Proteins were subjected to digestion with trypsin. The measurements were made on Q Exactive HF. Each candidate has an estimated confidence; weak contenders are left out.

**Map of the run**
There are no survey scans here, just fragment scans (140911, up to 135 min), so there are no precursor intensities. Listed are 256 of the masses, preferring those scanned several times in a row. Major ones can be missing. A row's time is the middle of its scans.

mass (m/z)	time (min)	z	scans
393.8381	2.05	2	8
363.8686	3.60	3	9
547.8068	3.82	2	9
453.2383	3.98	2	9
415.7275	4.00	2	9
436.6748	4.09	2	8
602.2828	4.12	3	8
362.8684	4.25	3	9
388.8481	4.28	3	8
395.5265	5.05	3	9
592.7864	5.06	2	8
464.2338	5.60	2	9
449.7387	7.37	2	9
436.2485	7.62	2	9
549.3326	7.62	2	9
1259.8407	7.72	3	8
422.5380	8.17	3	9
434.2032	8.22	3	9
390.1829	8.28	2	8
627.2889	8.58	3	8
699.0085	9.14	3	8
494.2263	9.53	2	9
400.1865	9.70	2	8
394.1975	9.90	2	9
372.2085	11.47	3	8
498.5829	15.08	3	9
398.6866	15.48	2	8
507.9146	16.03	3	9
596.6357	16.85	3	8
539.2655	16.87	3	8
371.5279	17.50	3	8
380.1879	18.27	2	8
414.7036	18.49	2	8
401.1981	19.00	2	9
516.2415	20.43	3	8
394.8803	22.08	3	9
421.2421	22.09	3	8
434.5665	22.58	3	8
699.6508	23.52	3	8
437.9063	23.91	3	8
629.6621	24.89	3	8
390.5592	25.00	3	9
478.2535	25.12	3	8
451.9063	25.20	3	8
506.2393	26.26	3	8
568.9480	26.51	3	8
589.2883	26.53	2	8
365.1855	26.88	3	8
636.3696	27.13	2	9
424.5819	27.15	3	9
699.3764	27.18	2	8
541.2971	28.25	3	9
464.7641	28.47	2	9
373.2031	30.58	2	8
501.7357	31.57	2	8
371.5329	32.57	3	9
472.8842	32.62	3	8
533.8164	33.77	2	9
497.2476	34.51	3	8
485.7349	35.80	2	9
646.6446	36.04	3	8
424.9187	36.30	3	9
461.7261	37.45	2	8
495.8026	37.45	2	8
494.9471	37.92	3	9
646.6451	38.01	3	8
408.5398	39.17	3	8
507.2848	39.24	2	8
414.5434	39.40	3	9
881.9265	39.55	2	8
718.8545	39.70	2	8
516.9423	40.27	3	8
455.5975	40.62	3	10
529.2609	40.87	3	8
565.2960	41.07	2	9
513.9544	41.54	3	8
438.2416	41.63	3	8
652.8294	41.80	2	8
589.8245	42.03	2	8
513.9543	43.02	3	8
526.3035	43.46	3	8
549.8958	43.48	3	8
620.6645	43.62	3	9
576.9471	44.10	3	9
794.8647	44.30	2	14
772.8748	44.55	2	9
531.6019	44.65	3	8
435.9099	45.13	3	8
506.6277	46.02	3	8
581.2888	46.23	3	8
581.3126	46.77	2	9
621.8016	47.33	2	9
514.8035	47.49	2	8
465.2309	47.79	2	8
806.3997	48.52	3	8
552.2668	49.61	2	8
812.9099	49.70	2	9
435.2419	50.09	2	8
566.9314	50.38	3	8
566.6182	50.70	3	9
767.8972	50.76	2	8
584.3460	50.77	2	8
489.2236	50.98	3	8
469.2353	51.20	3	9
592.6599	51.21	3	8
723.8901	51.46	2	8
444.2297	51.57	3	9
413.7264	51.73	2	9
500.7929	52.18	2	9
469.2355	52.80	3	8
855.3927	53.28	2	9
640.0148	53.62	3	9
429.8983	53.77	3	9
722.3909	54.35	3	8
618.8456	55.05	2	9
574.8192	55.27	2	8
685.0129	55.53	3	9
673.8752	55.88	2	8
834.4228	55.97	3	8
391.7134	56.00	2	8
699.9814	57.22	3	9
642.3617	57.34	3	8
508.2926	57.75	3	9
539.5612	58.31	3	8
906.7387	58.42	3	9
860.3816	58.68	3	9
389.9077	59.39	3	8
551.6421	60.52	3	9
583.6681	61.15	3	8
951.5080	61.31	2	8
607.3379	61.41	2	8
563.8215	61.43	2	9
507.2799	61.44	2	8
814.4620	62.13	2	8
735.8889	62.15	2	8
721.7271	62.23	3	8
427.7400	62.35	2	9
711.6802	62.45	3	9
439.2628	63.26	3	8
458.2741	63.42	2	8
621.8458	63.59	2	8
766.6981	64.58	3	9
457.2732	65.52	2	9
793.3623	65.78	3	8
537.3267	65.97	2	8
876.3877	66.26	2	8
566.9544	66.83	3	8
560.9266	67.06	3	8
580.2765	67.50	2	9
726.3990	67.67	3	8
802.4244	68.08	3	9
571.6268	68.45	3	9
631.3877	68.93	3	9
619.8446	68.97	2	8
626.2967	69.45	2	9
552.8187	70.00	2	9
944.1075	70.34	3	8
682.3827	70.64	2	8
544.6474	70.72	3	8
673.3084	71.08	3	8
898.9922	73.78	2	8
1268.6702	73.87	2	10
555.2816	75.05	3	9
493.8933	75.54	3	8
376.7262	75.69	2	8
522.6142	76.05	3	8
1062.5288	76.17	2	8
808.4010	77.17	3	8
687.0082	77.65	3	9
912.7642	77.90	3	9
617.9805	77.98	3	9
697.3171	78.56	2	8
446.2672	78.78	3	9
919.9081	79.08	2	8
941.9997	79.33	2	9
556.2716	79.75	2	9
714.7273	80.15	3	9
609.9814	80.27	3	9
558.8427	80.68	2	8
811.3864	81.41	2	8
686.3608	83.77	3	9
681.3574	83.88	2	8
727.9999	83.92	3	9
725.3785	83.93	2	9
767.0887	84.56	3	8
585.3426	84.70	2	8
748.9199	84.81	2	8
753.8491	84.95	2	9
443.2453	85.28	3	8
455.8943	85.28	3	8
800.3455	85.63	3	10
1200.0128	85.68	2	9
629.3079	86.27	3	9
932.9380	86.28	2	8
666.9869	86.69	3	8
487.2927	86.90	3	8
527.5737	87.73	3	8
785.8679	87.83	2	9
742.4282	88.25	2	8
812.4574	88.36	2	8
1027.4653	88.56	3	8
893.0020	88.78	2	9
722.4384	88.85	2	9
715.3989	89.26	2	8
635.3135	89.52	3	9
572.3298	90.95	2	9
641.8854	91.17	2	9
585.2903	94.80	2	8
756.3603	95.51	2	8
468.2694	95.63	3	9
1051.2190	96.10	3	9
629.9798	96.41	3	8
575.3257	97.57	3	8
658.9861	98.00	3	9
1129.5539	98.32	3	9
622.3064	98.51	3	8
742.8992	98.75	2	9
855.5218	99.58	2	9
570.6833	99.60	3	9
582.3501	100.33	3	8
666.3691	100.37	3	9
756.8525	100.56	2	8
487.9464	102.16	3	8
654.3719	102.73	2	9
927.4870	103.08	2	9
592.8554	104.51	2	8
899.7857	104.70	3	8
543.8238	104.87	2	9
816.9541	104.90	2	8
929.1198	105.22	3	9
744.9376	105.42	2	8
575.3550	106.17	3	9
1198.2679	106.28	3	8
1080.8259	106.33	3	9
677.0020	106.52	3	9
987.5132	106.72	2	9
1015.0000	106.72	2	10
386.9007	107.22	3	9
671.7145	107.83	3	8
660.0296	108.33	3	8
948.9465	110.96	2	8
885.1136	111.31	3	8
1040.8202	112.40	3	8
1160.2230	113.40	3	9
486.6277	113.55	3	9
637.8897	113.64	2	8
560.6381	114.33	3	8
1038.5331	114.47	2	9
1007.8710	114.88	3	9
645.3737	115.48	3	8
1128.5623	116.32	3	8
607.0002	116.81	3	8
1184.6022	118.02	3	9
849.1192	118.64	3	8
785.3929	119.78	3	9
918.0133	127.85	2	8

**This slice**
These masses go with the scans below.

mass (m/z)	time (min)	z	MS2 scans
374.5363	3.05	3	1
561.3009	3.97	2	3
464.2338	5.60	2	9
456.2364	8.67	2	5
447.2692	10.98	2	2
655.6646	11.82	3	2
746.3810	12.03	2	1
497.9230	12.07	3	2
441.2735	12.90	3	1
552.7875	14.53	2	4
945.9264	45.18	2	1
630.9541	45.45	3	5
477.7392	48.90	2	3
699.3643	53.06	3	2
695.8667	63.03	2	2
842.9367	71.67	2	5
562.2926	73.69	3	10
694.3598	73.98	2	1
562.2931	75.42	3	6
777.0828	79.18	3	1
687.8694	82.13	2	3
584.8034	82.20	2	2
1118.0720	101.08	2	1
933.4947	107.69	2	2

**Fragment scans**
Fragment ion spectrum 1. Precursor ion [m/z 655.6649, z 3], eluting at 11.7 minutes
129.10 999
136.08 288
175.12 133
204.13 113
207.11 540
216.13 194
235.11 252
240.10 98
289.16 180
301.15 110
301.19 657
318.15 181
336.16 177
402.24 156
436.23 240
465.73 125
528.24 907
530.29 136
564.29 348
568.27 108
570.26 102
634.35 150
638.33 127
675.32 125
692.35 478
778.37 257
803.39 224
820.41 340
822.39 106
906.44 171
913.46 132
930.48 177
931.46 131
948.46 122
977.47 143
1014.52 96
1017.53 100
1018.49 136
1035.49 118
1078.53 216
Peak identities:
- 301.19: b6++
- 692.35: y5
- 564.29: y4
- 820.41: y6
- 436.23: y3
- 803.39: y13++
- 216.13: b2
- 289.16: y2
- 930.48: b9
- 1018.49: y8-NH3
- 175.12: y1
- 913.46: b9-NH3
- 675.32: y5-NH3
- 948.46: y7
- 1035.49: y8
- 1017.53: b10
Putative peptide: SKGSKLEEASQQQQFNR - firm, 98%

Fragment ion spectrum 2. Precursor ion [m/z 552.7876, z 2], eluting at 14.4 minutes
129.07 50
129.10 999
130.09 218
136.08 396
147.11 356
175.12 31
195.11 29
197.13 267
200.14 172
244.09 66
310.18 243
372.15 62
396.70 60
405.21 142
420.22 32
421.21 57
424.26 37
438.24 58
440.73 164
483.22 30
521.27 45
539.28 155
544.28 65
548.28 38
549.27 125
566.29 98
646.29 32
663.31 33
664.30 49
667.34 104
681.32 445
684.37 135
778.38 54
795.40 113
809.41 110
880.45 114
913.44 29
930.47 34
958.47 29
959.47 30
Peak identities:
- 129.10: y1-H2O
- 681.32: y5
- 136.08: imm(Y)
- 147.11: y1
- 197.13: a2
- 310.18: y2
- 130.09: y1-NH3
- 200.14: int AK
- 440.73: y7++
- 539.28: b5
- 405.21: y6++
- 549.27: y4-NH3
- 880.45: y7
- 795.40: b7
- 809.41: y6
- 667.34: b6
- 566.29: y4
- 244.09: int DQ
- 544.28: prec-NH3++
- 372.15: int DQQ
- 396.70: y6-NH3++
- 438.24: y3
- 421.21: y3-NH3
- 664.30: y5-NH3
- 521.27: b5-H2O
- 548.28: y4-H2O
- 424.26: b4
- 930.47: a8
- 663.31: y5-H2O
- 420.22: y3-H2O
- 959.47: b8 iso1
- 958.47: b8
Putative peptide: (pyro)-QIAKDQQYK - firm, 99%

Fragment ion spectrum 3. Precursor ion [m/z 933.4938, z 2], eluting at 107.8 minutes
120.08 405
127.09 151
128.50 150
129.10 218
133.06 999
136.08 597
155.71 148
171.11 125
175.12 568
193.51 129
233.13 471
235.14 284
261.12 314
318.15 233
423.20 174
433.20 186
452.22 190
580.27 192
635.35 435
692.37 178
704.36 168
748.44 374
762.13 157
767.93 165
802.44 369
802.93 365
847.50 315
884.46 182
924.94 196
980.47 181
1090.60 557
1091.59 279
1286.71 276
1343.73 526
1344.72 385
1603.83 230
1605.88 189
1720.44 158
Peak identities:
- 136.08: imm(Y)
- 175.12: y1
- 1090.60: y9
- 1343.73: y12
- 233.13: int PY-CO
- 635.35: y5
- 748.44: y6
- 802.44: y14++
- 847.50: y7
- 261.12: int PY
- 235.14: a2
- 1286.71: y11
- 318.15: int PYG
- 1603.83: y14
- 580.27: b5
Putative peptide: YVPYGPVNEVLPYLSR - firm, 99%

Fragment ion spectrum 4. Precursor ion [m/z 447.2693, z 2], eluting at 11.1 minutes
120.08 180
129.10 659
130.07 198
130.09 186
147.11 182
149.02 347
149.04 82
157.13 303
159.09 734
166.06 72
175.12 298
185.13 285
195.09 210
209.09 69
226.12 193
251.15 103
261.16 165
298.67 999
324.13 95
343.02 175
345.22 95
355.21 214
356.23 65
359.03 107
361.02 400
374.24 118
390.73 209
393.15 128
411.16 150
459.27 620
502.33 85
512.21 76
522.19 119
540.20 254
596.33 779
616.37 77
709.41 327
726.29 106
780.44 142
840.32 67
Peak identities:
- 298.67: y5++
- 596.33: y5
- 459.27: y4
- 709.41: y6
- 157.13: a2
- 175.12: y1
- 185.13: b2
- 355.21: y6++
- 390.73: y7++
- 780.44: y7
- 251.15: int IH
- 345.22: y3
Putative peptide: LAIHNAVR - firm, 99%
Another precursor seems to contribute: HGESEWNKLNK (3+, m/z 447.89): y1 147.11, b2 195.09, y2 261.16, b3 324.13, y3 374.24, b4 411.16, y4 502.33, b5 540.20, y5 616.37, b6 726.29

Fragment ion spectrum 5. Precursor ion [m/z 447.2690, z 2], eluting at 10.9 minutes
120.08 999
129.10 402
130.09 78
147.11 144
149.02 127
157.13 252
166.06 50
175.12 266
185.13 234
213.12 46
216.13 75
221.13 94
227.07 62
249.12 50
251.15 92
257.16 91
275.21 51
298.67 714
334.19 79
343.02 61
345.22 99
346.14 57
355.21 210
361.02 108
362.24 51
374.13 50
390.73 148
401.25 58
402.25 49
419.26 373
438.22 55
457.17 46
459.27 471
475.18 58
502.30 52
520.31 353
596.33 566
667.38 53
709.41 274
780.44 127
Same precursor as scan 4 and at about the same time. Shared peaks include scan 4's y3, y4, y5, y5++, y6, y6++, y7 and y7++.
Peak identities:
- 298.67: y5++
- 596.33: y5
- 459.27: y4
- 709.41: y6
- 175.12: y1
- 157.13: a2
- 185.13: b2
- 355.21: y6++
- 390.73: y7++
- 780.44: y7
- 345.22: y3
- 251.15: int IH
- 257.16: y2-NH3
Putative peptide: LAIHNAVR - firm, 99%

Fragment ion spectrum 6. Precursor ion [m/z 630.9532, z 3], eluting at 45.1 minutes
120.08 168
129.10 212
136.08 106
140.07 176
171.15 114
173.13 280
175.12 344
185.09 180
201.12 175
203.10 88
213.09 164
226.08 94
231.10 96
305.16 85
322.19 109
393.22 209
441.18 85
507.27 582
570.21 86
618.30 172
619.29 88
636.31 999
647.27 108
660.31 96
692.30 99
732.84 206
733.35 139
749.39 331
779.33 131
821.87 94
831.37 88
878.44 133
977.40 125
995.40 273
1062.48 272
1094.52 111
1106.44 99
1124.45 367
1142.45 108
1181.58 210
Peak identities: none made
Putative peptide: no peptide assigned

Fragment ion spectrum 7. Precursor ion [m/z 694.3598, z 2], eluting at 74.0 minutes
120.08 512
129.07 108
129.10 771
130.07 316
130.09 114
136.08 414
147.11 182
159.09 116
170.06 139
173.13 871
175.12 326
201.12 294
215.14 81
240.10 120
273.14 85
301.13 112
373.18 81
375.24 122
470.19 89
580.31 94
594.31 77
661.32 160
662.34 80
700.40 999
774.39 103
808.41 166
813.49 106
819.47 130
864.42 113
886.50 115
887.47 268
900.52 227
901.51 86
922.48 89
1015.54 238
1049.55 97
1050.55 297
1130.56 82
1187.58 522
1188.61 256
Peak identities:
- 700.40: y6
- 173.13: a2
- 1187.58: y11
- 175.12: y1
- 201.12: b2
- 1015.54: y9
- 900.52: y8
- 375.24: y3
- 813.49: y7
- 470.19: b5-H2O
- 1130.56: y10
- 373.18: b4
Putative peptide: SLGDDSLPIDVTR - firm, 99%

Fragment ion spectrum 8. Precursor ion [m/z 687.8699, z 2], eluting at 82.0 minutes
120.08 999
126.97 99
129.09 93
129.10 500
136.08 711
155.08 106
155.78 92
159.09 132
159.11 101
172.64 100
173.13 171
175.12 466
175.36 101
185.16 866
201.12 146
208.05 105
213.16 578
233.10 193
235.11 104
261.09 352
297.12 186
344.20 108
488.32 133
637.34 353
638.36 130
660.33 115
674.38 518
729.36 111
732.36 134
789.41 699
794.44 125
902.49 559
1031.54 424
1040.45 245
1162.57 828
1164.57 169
Peak identities:
- 185.16: a2
- 1162.57: y10
- 789.41: y7
- 213.16: b2
- 902.49: y8
- 674.38: y6
- 175.12: y1
- 1031.54: y9
- 261.09: int ME
- 233.10: int ME-CO
- 173.13: int TV-CO
- 201.12: int TV
- 488.32: y4
- 344.20: b3
Putative peptide: LVMELDGETVLR - firm, 99%

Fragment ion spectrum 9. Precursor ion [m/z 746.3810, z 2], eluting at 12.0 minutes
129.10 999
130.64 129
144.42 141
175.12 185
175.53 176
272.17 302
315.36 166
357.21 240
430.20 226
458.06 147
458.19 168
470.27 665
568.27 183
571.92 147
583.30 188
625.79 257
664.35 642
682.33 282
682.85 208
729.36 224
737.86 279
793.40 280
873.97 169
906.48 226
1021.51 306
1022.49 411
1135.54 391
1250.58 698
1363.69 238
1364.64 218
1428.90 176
Peak identities:
- 1250.58: y11
- 470.27: y4
- 664.35: y6
- 1022.49: b9
- 1135.54: y10
- 1021.51: y9
- 272.17: y2
- 682.33: y12++
- 793.40: y7
- 737.86: prec-NH3++
- 625.79: y11++
- 357.21: b3
- 906.48: y8
- 175.12: y1
- 568.27: y10++
- 458.19: int IDND
Putative peptide: KIDNDLEGHPTPR - firm, 99%

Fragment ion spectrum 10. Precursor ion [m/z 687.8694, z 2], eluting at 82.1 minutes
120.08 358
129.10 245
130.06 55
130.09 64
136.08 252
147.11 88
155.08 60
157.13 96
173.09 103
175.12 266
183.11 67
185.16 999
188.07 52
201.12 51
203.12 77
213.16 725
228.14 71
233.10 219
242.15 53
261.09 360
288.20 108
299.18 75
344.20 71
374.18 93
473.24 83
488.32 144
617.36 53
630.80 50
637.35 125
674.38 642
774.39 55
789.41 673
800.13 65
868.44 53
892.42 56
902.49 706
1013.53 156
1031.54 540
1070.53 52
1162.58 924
Same precursor as scan 8 and at about the same time. The peaks in common include scan 8's b3, y1, y4, y6, y7, y8, y9 and y10.
Peak identities:
- 185.16: a2
- 1162.58: y10
- 213.16: b2
- 902.49: y8
- 789.41: y7
- 674.38: y6
- 1031.54: y9
- 261.09: int ME
- 175.12: y1
- 233.10: int ME-CO
- 1013.53: y9-H2O
- 488.32: y4
- 288.20: y2
- 473.24: b4
- 344.20: b3
- 183.11: int TV-H2O
- 617.36: y5
- 201.12: int TV
Putative peptide: LVMELDGETVLR - firm, 99%

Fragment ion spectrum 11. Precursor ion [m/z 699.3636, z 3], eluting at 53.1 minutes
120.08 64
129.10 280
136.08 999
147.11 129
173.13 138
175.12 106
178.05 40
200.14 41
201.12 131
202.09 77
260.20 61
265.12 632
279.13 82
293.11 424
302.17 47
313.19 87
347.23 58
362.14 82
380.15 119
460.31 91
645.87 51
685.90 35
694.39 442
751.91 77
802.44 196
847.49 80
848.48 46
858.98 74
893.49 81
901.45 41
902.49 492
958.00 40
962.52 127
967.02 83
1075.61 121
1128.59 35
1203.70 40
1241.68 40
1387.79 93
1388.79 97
Peak identities:
- 136.08: imm(Y)
- 265.12: a2
- 902.49: y17++
- 694.39: y13++
- 293.11: b2
- 129.10: y1-H2O
- 802.44: y15++
- 173.13: int SL-CO
- 201.12: int SL
- 147.11: y1
- 962.52: y9
- 1075.61: y10
- 380.15: b3
- 1388.79: y13 iso1
- 1387.79: y13
- 460.31: y4
- 313.19: int PSK
- 967.02: y18++
- 362.14: b3-H2O
- 893.49: y17-H2O++
- 847.49: y8
- 751.91: y14++
- 858.98: y16++
- 260.20: y2
- 347.23: y3
- 645.87: y12++
- 302.17: int SLT
- 958.00: y18-H2O++
- 1203.70: y11
Putative peptide: YESLTDPSKLDSGKDLSIK - firm, 99%

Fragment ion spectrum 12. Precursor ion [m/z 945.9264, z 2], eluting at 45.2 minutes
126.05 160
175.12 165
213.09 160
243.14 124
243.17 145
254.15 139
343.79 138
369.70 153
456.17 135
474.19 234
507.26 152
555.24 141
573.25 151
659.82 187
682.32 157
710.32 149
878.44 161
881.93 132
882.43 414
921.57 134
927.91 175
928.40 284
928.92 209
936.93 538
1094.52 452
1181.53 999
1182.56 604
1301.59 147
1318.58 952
Peak identities: none made
Putative peptide: no reliable match

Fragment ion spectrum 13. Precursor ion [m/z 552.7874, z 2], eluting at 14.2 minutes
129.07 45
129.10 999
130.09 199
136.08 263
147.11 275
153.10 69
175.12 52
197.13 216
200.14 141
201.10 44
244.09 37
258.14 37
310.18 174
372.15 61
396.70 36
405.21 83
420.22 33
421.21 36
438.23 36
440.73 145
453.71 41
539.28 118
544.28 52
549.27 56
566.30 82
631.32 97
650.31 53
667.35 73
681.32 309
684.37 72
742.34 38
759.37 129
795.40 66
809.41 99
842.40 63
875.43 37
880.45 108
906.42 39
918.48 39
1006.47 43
The same precursor as scan 2 and at about the same time. Shared peaks include that scan's y1, y2, y4, y5, y6, y6++, y7 and y7++.
Peak identities:
- 129.10: y1-H2O
- 681.32: y5
- 147.11: y1
- 136.08: imm(Y)
- 197.13: a2
- 130.09: y1-NH3
- 310.18: y2
- 440.73: y7++
- 200.14: int AK
- 539.28: b5
- 880.45: y7
- 809.41: y6
- 405.21: y6++
- 566.30: y4
- 667.35: b6
- 795.40: b7
- 372.15: int DQQ
- 549.27: y4-NH3
- 650.31: b6-NH3
- 544.28: prec-NH3++
- 244.09: int DQ
- 421.21: y3-NH3
- 396.70: y6-NH3++
- 420.22: y3-H2O
Putative peptide: (pyro)-QIAKDQQYK - firm, 99%

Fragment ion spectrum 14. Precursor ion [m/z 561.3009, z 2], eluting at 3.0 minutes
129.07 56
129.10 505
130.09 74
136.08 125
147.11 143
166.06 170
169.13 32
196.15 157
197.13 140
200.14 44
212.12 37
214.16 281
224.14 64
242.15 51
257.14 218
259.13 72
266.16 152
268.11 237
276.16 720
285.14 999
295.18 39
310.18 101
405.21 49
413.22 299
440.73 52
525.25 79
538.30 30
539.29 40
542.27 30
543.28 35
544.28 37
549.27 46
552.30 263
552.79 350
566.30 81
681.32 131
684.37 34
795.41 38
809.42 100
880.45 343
Against scan 2, this peptide measures about 17.03 Da heavier. Recurring here: that scan's y1, y2, y4, y5, y6, y6++, y7 and y7++. Moved by the same mass: that scan's b6 to 684.37.
Peak identities:
- 129.10: y1-H2O
- 552.79: prec-NH3++
- 880.45: y7
- 214.16: a2
- 552.30: prec-H2O++
- 147.11: y1
- 681.32: y5
- 136.08: imm(Y)
- 310.18: y2
- 809.42: y6
- 566.30: y4
- 130.09: y1-NH3
- 224.14: b2-H2O
- 440.73: y7++
- 242.15: b2
- 405.21: y6++
- 549.27: y4-NH3
- 539.29: b5-NH3
- 295.18: b3-H2O
- 795.41: b7-NH3
- 684.37: b6
- 538.30: b5-H2O
Putative peptide: QIAKDQQYK - firm, 99%

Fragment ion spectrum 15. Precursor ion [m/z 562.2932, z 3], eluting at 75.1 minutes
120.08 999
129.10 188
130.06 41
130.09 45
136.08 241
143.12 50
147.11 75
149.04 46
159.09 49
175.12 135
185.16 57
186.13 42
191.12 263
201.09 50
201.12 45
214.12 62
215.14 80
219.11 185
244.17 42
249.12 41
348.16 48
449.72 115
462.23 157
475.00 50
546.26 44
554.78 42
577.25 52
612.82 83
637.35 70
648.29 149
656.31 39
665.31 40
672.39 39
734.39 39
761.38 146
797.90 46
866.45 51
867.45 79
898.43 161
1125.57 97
Peak identities:
- 120.08: imm(F)
- 191.12: a2
- 219.11: b2
- 898.43: y8
- 462.23: y4
- 648.29: y6
- 761.38: y7
- 175.12: y1
- 449.72: y8++
- 1125.57: y10
- 612.82: y11++
- 214.12: int VN
- 577.25: y5
- 201.09: int AE
- 348.16: b3
- 554.78: y10-NH3++
- 186.13: int VN-CO
Putative peptide: FAEIVNLHLADGSE(me)R - good, 85%

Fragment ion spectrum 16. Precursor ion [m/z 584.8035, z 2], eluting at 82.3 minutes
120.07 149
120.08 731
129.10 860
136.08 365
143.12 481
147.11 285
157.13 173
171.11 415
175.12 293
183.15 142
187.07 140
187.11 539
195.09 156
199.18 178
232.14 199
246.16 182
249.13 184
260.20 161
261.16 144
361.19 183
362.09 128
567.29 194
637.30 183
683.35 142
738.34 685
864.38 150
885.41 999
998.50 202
Peak identities:
- 885.41: y7
- 120.08: imm(F)
- 738.34: y6
- 143.12: a2
- 171.11: b2
- 175.12: y1
- 998.50: y8
- 232.14: y2
- 249.13: int FT
- 637.30: y5
- 361.19: y3
- 261.16: int IF
- 187.07: int EG
Putative peptide: GIIFTFEEGR - firm, 99%

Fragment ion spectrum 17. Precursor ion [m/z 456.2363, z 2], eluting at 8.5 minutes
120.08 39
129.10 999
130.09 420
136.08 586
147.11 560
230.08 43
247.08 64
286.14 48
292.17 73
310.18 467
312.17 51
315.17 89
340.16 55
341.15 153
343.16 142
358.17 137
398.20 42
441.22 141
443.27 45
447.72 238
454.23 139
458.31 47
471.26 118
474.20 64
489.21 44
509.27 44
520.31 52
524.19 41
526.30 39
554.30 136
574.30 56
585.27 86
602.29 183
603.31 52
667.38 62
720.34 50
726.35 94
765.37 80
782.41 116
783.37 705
Peak identities:
- 129.10: y1-H2O
- 783.37: y7
- 136.08: imm(Y)
- 147.11: y1
- 310.18: y2
- 130.09: y1-NH3
- 447.72: prec-NH3++
- 602.29: b6
- 341.15: b4-NH3
- 343.16: int GGDI
- 441.22: y3
- 454.23: b5-NH3
- 358.17: b4
- 554.30: y4
- 471.26: b5
- 726.35: y6
- 585.27: b6-NH3
- 292.17: y2-H2O
- 574.30: a6
- 340.16: b4-H2O
- 286.14: int GDI
- 230.08: int GGD
Putative peptide: KGGDIMYK - firm, 99%

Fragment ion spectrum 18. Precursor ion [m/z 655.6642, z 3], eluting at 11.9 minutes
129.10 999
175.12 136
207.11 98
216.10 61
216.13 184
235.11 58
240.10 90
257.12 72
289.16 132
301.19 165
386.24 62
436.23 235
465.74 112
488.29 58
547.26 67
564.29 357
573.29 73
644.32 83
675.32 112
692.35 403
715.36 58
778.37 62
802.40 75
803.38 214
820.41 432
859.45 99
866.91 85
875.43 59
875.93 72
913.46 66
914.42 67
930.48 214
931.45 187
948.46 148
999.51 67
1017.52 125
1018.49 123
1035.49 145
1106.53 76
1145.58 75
The same precursor as scan 1 and at about the same time. Recurring here: that scan's y1, y2, y3, y4, y5, y6, y7 and y8.
Peak identities:
- 820.41: y6
- 692.35: y5
- 564.29: y4
- 436.23: y3
- 930.48: b9
- 803.38: y6-NH3
- 216.13: b2
- 301.19: b6++
- 948.46: y7
- 1035.49: y8
- 175.12: y1
- 289.16: y2
- 1017.52: b10
- 675.32: y5-NH3
- 859.45: b8
- 866.91: y15-NH3++
- 1106.53: y9
- 1145.58: b11
- 573.29: b11++
- 257.12: int QQ
- 875.93: y15++ iso1
- 547.26: y4-NH3
- 999.51: b10-H2O
- 913.46: b9-NH3
- 386.24: int GSKL
- 216.10: int SQ
- 875.43: y15++
- 488.29: b5
Putative peptide: SKGSKLEEASQQQQFNR - firm, 98%

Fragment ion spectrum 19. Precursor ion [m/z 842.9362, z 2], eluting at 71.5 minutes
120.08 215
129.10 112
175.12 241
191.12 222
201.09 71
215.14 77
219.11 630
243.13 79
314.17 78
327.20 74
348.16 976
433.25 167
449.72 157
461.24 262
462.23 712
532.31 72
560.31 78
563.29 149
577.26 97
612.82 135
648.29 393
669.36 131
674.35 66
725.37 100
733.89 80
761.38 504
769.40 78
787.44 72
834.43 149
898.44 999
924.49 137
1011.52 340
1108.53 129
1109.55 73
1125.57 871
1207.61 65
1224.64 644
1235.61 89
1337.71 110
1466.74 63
The same neutral mass as scan 15, in a different charge state, but 4 min earlier. Recurring here: scan 15's y4, y5, y6, y7, y8, y8++, y10 and y11++.
Peak identities:
- 898.44: y8
- 348.16: b3
- 1125.57: y10
- 462.23: y4
- 1224.64: y11
- 219.11: b2
- 761.38: y7
- 648.29: y6
- 1011.52: y9
- 461.24: b4
- 175.12: y1
- 191.12: a2
- 120.08: imm(F)
- 433.25: a4
- 449.72: y8++
- 834.43: prec-NH3++
- 563.29: y10++
- 924.49: b8
- 612.82: y11++
- 669.36: y12++
- 1108.53: y10-NH3
- 1337.71: y12
- 725.37: y13-NH3++
- 577.26: y5
- 733.89: y13++
- 243.13: int EI
- 314.17: int AEI
- 560.31: b5
- 769.40: y14++
- 215.14: int EI-CO
- 327.20: int IVN
- 532.31: a5
- 787.44: b7
- 201.09: int AE
- 674.35: b6
- 1207.61: y11-NH3
- 1466.74: y13
Putative peptide: FAEIVNLHLADGSE(me)R - good, 85%

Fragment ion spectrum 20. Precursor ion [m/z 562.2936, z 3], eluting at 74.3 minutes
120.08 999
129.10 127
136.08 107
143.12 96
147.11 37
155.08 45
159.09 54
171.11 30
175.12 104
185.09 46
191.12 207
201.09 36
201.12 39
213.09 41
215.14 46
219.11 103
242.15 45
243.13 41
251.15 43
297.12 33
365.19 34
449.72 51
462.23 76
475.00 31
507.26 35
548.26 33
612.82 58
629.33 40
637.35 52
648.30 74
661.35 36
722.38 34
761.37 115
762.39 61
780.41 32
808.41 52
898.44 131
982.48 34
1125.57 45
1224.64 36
The same neutral mass as scan 19, in a different charge state, but 3 min later. Shared peaks include that scan's y4, y6, y7, y8, y8++, y10, y11 and y11++.
Peak identities:
- 120.08: imm(F)
- 191.12: a2
- 898.44: y8
- 761.37: y7
- 175.12: y1
- 219.11: b2
- 462.23: y4
- 648.30: y6
- 612.82: y11++
- 449.72: y8++
- 215.14: int EI-CO
- 1125.57: y10
- 251.15: int LH
- 243.13: int EI
- 1224.64: y11
- 201.09: int AE
- 365.19: int NLH
Putative peptide: FAEIVNLHLADGSE(me)R - good, 85%

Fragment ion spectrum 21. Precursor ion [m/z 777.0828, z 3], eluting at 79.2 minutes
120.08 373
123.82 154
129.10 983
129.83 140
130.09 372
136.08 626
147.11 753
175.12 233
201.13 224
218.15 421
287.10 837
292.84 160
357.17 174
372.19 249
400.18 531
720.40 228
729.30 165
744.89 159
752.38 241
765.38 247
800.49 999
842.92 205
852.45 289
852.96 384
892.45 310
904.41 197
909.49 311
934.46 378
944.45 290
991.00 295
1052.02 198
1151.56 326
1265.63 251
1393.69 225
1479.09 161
Peak identities:
- 800.49: y8
- 129.10: y1-H2O
- 287.10: b3
- 147.11: y1
- 400.18: b4
- 218.15: y2
- 852.96: y15++ iso1
- 934.46: b17-H2O++
- 130.09: y1-NH3
- 1151.56: b10
- 892.45: b8
- 991.00: b18-H2O++
- 852.45: y15++
- 372.19: a4
- 765.38: b13++
- 201.13: y2-NH3
- 357.17: int PTAS
Putative peptide: DGNILLHEMQIQHPTASLIAK - good, 90%

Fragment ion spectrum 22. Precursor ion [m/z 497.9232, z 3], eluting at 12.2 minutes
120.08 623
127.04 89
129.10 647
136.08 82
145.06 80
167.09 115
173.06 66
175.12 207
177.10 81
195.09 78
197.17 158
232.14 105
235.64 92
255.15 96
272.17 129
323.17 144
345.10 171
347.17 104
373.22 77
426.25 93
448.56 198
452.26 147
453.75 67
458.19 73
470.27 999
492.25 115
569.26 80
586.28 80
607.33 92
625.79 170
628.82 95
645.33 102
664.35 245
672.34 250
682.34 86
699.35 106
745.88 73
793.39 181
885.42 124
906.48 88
Same neutral mass as scan 9, at another charge and at about the same time. The peaks in common include that scan's y1, y2, y4, y6, y7, y8, y11++ and y12++.
Peak identities:
- 470.27: y4
- 664.35: y6
- 175.12: y1
- 793.39: y7
- 345.10: int DND
- 625.79: y11++
- 452.26: y4-H2O
- 272.17: y2
- 885.42: b8
- 492.25: prec-NH3+++
- 167.09: int GH-CO
- 255.15: y2-NH3
- 235.64: y4++
- 607.33: y5
- 906.48: y8
- 682.34: y12++
- 569.26: b5-NH3
- 586.28: b5
- 195.09: int GH
- 373.22: y3
- 458.19: int IDND
- 453.75: y8++
Putative peptide: KIDNDLEGHPTPR - firm, 99%

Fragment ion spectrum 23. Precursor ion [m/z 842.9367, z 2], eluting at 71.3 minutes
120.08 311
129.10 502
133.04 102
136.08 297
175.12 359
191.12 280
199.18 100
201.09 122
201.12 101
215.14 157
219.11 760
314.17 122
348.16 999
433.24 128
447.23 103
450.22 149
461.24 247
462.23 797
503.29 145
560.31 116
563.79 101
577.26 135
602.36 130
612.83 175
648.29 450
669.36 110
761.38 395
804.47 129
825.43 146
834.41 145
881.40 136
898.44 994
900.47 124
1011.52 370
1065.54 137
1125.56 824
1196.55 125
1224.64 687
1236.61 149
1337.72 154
The same neutral mass as scan 20, in a different charge state, but 3 min earlier. Shared peaks include scan 20's y1, y4, y6, y7, y8, y10, y11 and y11++.
Peak identities:
- 348.16: b3
- 898.44: y8
- 1125.56: y10
- 462.23: y4
- 219.11: b2
- 1224.64: y11
- 648.29: y6
- 761.38: y7
- 1011.52: y9
- 175.12: y1
- 120.08: imm(F)
- 191.12: a2
- 461.24: b4
- 612.83: y11++
- 1337.72: y12
- 881.40: y8-NH3
- 577.26: y5
- 433.24: a4
- 314.17: int AEI
- 201.09: int AE
- 560.31: b5
- 669.36: y12++
Putative peptide: FAEIVNLHLADGSE(me)R - good, 85%

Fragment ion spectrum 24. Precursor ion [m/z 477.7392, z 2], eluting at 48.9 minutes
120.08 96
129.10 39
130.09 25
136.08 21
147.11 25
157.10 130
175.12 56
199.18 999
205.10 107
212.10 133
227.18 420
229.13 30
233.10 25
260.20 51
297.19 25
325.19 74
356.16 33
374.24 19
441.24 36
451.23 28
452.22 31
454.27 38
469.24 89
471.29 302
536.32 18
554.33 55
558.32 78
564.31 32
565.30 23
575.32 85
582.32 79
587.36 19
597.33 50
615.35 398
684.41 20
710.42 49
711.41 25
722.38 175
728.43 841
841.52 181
Peak identities:
- 722.38: y6
- 205.10: a2
- 120.08: imm(F)
- 575.32: y5
- 175.12: y1
- 233.10: b2
Putative peptide: TMFGEITR - good, 90%

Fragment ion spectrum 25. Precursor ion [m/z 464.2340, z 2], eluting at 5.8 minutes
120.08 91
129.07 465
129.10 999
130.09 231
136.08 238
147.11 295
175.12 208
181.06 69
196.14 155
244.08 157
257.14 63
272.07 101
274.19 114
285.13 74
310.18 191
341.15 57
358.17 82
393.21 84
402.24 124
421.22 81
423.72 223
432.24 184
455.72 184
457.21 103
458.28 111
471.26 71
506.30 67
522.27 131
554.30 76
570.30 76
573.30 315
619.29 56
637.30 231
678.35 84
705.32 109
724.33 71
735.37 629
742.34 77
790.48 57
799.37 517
Against scan 17, the neutral mass is about 16.00 Da heavier. Recurring here: that scan's b4, b5, y1 and y2. Moved by the same mass: that scan's y3 to 457.21, y4 to 570.30, y6 to 742.34, y7 to 799.37.
Peak identities:
- 129.10: y1-H2O
- 735.37: y7-CH4SO
- 799.37: y7
- 147.11: y1
- 136.08: imm(Y)
- 130.09: y1-NH3
- 310.18: y2
- 432.24: prec-CH4SO++
- 455.72: prec-NH3++
- 457.21: y3
- 678.35: y6-CH4SO
- 393.21: y3-CH4SO
- 358.17: b4
- 742.34: y6
- 554.30: b6-CH4SO
- 570.30: y4
- 471.26: b5
- 724.33: y6-H2O
- 506.30: y4-CH4SO
- 341.15: b4-NH3
Putative peptide: KGGDIM(ox)YK - firm, 99%

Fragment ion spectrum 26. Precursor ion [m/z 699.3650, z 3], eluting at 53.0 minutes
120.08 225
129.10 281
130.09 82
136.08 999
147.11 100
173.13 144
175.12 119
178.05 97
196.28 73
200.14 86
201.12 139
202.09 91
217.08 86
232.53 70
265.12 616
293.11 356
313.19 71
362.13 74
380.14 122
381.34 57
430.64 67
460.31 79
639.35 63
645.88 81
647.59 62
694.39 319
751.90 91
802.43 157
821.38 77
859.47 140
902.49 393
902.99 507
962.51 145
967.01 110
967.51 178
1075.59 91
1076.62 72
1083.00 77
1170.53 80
The same precursor as scan 11 and at about the same time. Recurring here: scan 11's y9, y10, y12++, y13++, y14++, y15++, y17++ and y18++.
Peak identities:
- 136.08: imm(Y)
- 265.12: a2
- 902.99: y17++ iso1
- 902.49: y17++
- 293.11: b2
- 694.39: y13++
- 129.10: y1-H2O
- 967.51: y18++ iso1
- 802.43: y15++
- 962.51: y9
- 173.13: int SL-CO
- 201.12: int SL
- 380.14: b3
- 967.01: y18++
- 147.11: y1
- 1075.59: y10
- 751.90: y14++
- 217.08: int ES
- 130.09: y1-NH3
- 645.88: y12++
- 460.31: y4
- 362.13: b3-H2O
- 313.19: int PSK
Putative peptide: YESLTDPSKLDSGKDLSIK - firm, 99%

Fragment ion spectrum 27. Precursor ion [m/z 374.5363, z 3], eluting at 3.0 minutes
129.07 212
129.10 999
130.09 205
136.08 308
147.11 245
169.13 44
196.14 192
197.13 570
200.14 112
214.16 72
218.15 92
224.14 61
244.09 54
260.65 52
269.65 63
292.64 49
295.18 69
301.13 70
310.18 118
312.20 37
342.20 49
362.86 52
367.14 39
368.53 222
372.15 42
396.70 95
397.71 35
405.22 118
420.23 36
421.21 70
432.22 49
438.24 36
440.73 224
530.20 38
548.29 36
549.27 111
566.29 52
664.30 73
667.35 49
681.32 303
The same neutral mass as scan 14, at another charge and at about the same time. Shared peaks include that scan's y1, y2, y4, y5, y6++ and y7++.
Peak identities:
- 129.10: y1-H2O
- 136.08: imm(Y)
- 681.32: y5
- 147.11: y1
- 440.73: y7++
- 368.53: prec-H2O+++
- 130.09: y1-NH3
- 310.18: y2
- 405.22: y6++
- 200.14: int AK
- 549.27: y4-NH3
- 396.70: y6-NH3++
- 664.30: y5-NH3
- 214.16: a2
- 421.21: y3-NH3
- 295.18: b3-H2O
- 269.65: b5-H2O++
- 224.14: b2-H2O
- 244.09: int DQ
- 566.29: y4
- 432.22: y7-NH3++
- 372.15: int DQQ
- 420.23: y3-H2O
- 438.24: y3
- 397.71: b7-H2O++
Putative peptide: QIAKDQQYK - firm, 99%

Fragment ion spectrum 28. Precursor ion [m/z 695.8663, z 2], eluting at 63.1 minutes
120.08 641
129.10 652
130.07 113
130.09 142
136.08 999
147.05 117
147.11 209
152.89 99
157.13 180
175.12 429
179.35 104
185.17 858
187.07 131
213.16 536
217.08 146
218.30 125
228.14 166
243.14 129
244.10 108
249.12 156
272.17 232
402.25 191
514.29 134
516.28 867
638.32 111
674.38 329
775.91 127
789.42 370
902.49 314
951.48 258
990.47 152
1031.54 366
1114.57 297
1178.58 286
Against scan 8, the neutral mass is about 15.99 Da heavier. Shared peaks include scan 8's b2, y1, y6, y7, y8 and y9. Shifted by that mass: scan 8's y10 to 1178.58.
Peak identities:
- 516.28: y9++
- 185.17: a2
- 213.16: b2
- 175.12: y1
- 789.42: y7
- 1031.54: y9
- 674.38: y6
- 902.49: y8
- 1114.57: y10-CH4SO
- 1178.58: y10
- 187.07: int GE
- 243.14: int EL
Putative peptide: LVM(ox)ELDGETVLR - firm, 99%

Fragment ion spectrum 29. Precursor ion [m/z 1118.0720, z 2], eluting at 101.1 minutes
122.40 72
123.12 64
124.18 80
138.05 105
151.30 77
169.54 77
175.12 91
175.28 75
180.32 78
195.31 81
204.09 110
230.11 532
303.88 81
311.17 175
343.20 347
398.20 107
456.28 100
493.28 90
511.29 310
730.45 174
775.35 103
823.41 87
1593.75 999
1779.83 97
Peak identities:
- 1593.75: y15
- 230.11: b2
- 343.20: b3
- 730.45: y7
- 456.28: b4
- 1779.83: y17
Putative peptide: TQLLSVPDYGDNMAATQGLLK - good, 90%

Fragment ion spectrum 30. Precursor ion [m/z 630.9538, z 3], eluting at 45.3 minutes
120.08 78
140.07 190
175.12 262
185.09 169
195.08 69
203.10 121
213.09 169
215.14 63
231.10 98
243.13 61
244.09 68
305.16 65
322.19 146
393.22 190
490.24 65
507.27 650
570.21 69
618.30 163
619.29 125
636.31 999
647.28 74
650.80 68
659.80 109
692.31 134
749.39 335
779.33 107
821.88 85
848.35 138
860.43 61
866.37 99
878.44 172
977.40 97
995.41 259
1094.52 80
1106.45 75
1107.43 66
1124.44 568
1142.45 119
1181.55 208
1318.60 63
Peak identities: none made
Putative peptide: no peptide assigned

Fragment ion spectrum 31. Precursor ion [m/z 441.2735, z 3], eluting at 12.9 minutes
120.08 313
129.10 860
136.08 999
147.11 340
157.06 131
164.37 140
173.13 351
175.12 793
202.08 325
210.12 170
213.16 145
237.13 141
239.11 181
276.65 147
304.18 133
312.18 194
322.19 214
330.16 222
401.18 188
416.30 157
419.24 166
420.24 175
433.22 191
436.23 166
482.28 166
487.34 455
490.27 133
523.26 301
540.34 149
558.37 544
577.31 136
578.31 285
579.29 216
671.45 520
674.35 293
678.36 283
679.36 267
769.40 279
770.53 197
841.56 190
Peak identities:
- 175.12: y1
- 558.37: y5
- 671.45: y6
- 487.34: y4
- 770.53: y7
- 841.56: y8
- 416.30: y3
- 540.34: y10++
- 276.65: b5++
Putative peptide: NKTHAVLAALKR - firm, 99%

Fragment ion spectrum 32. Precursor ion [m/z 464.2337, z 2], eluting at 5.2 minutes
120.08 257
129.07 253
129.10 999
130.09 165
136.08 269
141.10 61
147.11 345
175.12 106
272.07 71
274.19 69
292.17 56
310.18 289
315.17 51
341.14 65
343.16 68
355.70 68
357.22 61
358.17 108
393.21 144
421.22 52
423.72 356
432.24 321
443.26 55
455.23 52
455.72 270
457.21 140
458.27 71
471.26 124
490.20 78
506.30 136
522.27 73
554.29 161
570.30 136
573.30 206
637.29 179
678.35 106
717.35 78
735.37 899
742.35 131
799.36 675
Same precursor as scan 25. Recurring here: scan 25's b4, b5, y1, y2, y3, y4, y6 and y7.
Peak identities:
- 129.10: y1-H2O
- 735.37: y7-CH4SO
- 799.36: y7
- 147.11: y1
- 432.24: prec-CH4SO++
- 310.18: y2
- 455.72: prec-NH3++
- 136.08: imm(Y)
- 130.09: y1-NH3
- 554.29: b6-CH4SO
- 393.21: y3-CH4SO
- 457.21: y3
- 506.30: y4-CH4SO
- 570.30: y4
- 742.35: y6
- 471.26: b5
- 358.17: b4
- 678.35: y6-CH4SO
- 717.35: b7-CH4SO
- 343.16: y5++
- 341.14: b4-NH3
- 292.17: y2-H2O
- 443.26: a5
- 455.23: prec-H2O++
Putative peptide: KGGDIM(ox)YK - firm, 99%

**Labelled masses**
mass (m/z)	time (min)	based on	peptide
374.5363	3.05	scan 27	QIAKDQQYK
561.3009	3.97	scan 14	QIAKDQQYK
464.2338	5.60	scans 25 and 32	KGGDIM(ox)YK
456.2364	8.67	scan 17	KGGDIMYK
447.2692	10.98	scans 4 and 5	LAIHNAVR
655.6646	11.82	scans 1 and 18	SKGSKLEEASQQQQFNR
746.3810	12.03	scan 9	KIDNDLEGHPTPR
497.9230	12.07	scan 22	KIDNDLEGHPTPR
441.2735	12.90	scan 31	NKTHAVLAALKR
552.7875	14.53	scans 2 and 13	(pyro)-QIAKDQQYK
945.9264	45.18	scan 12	unknown
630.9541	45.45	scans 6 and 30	unknown
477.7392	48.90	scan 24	TMFGEITR
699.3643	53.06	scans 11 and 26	YESLTDPSKLDSGKDLSIK
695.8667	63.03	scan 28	LVM(ox)ELDGETVLR
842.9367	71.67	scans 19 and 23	FAEIVNLHLADGSE(me)R
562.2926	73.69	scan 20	FAEIVNLHLADGSE(me)R
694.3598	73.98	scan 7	SLGDDSLPIDVTR
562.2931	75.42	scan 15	FAEIVNLHLADGSE(me)R
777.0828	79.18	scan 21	DGNILLHEMQIQHPTASLIAK
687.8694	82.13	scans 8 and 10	LVMELDGETVLR
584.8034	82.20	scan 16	GIIFTFEEGR
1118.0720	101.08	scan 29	TQLLSVPDYGDNMAATQGLLK
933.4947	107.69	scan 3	YVPYGPVNEVLPYLSR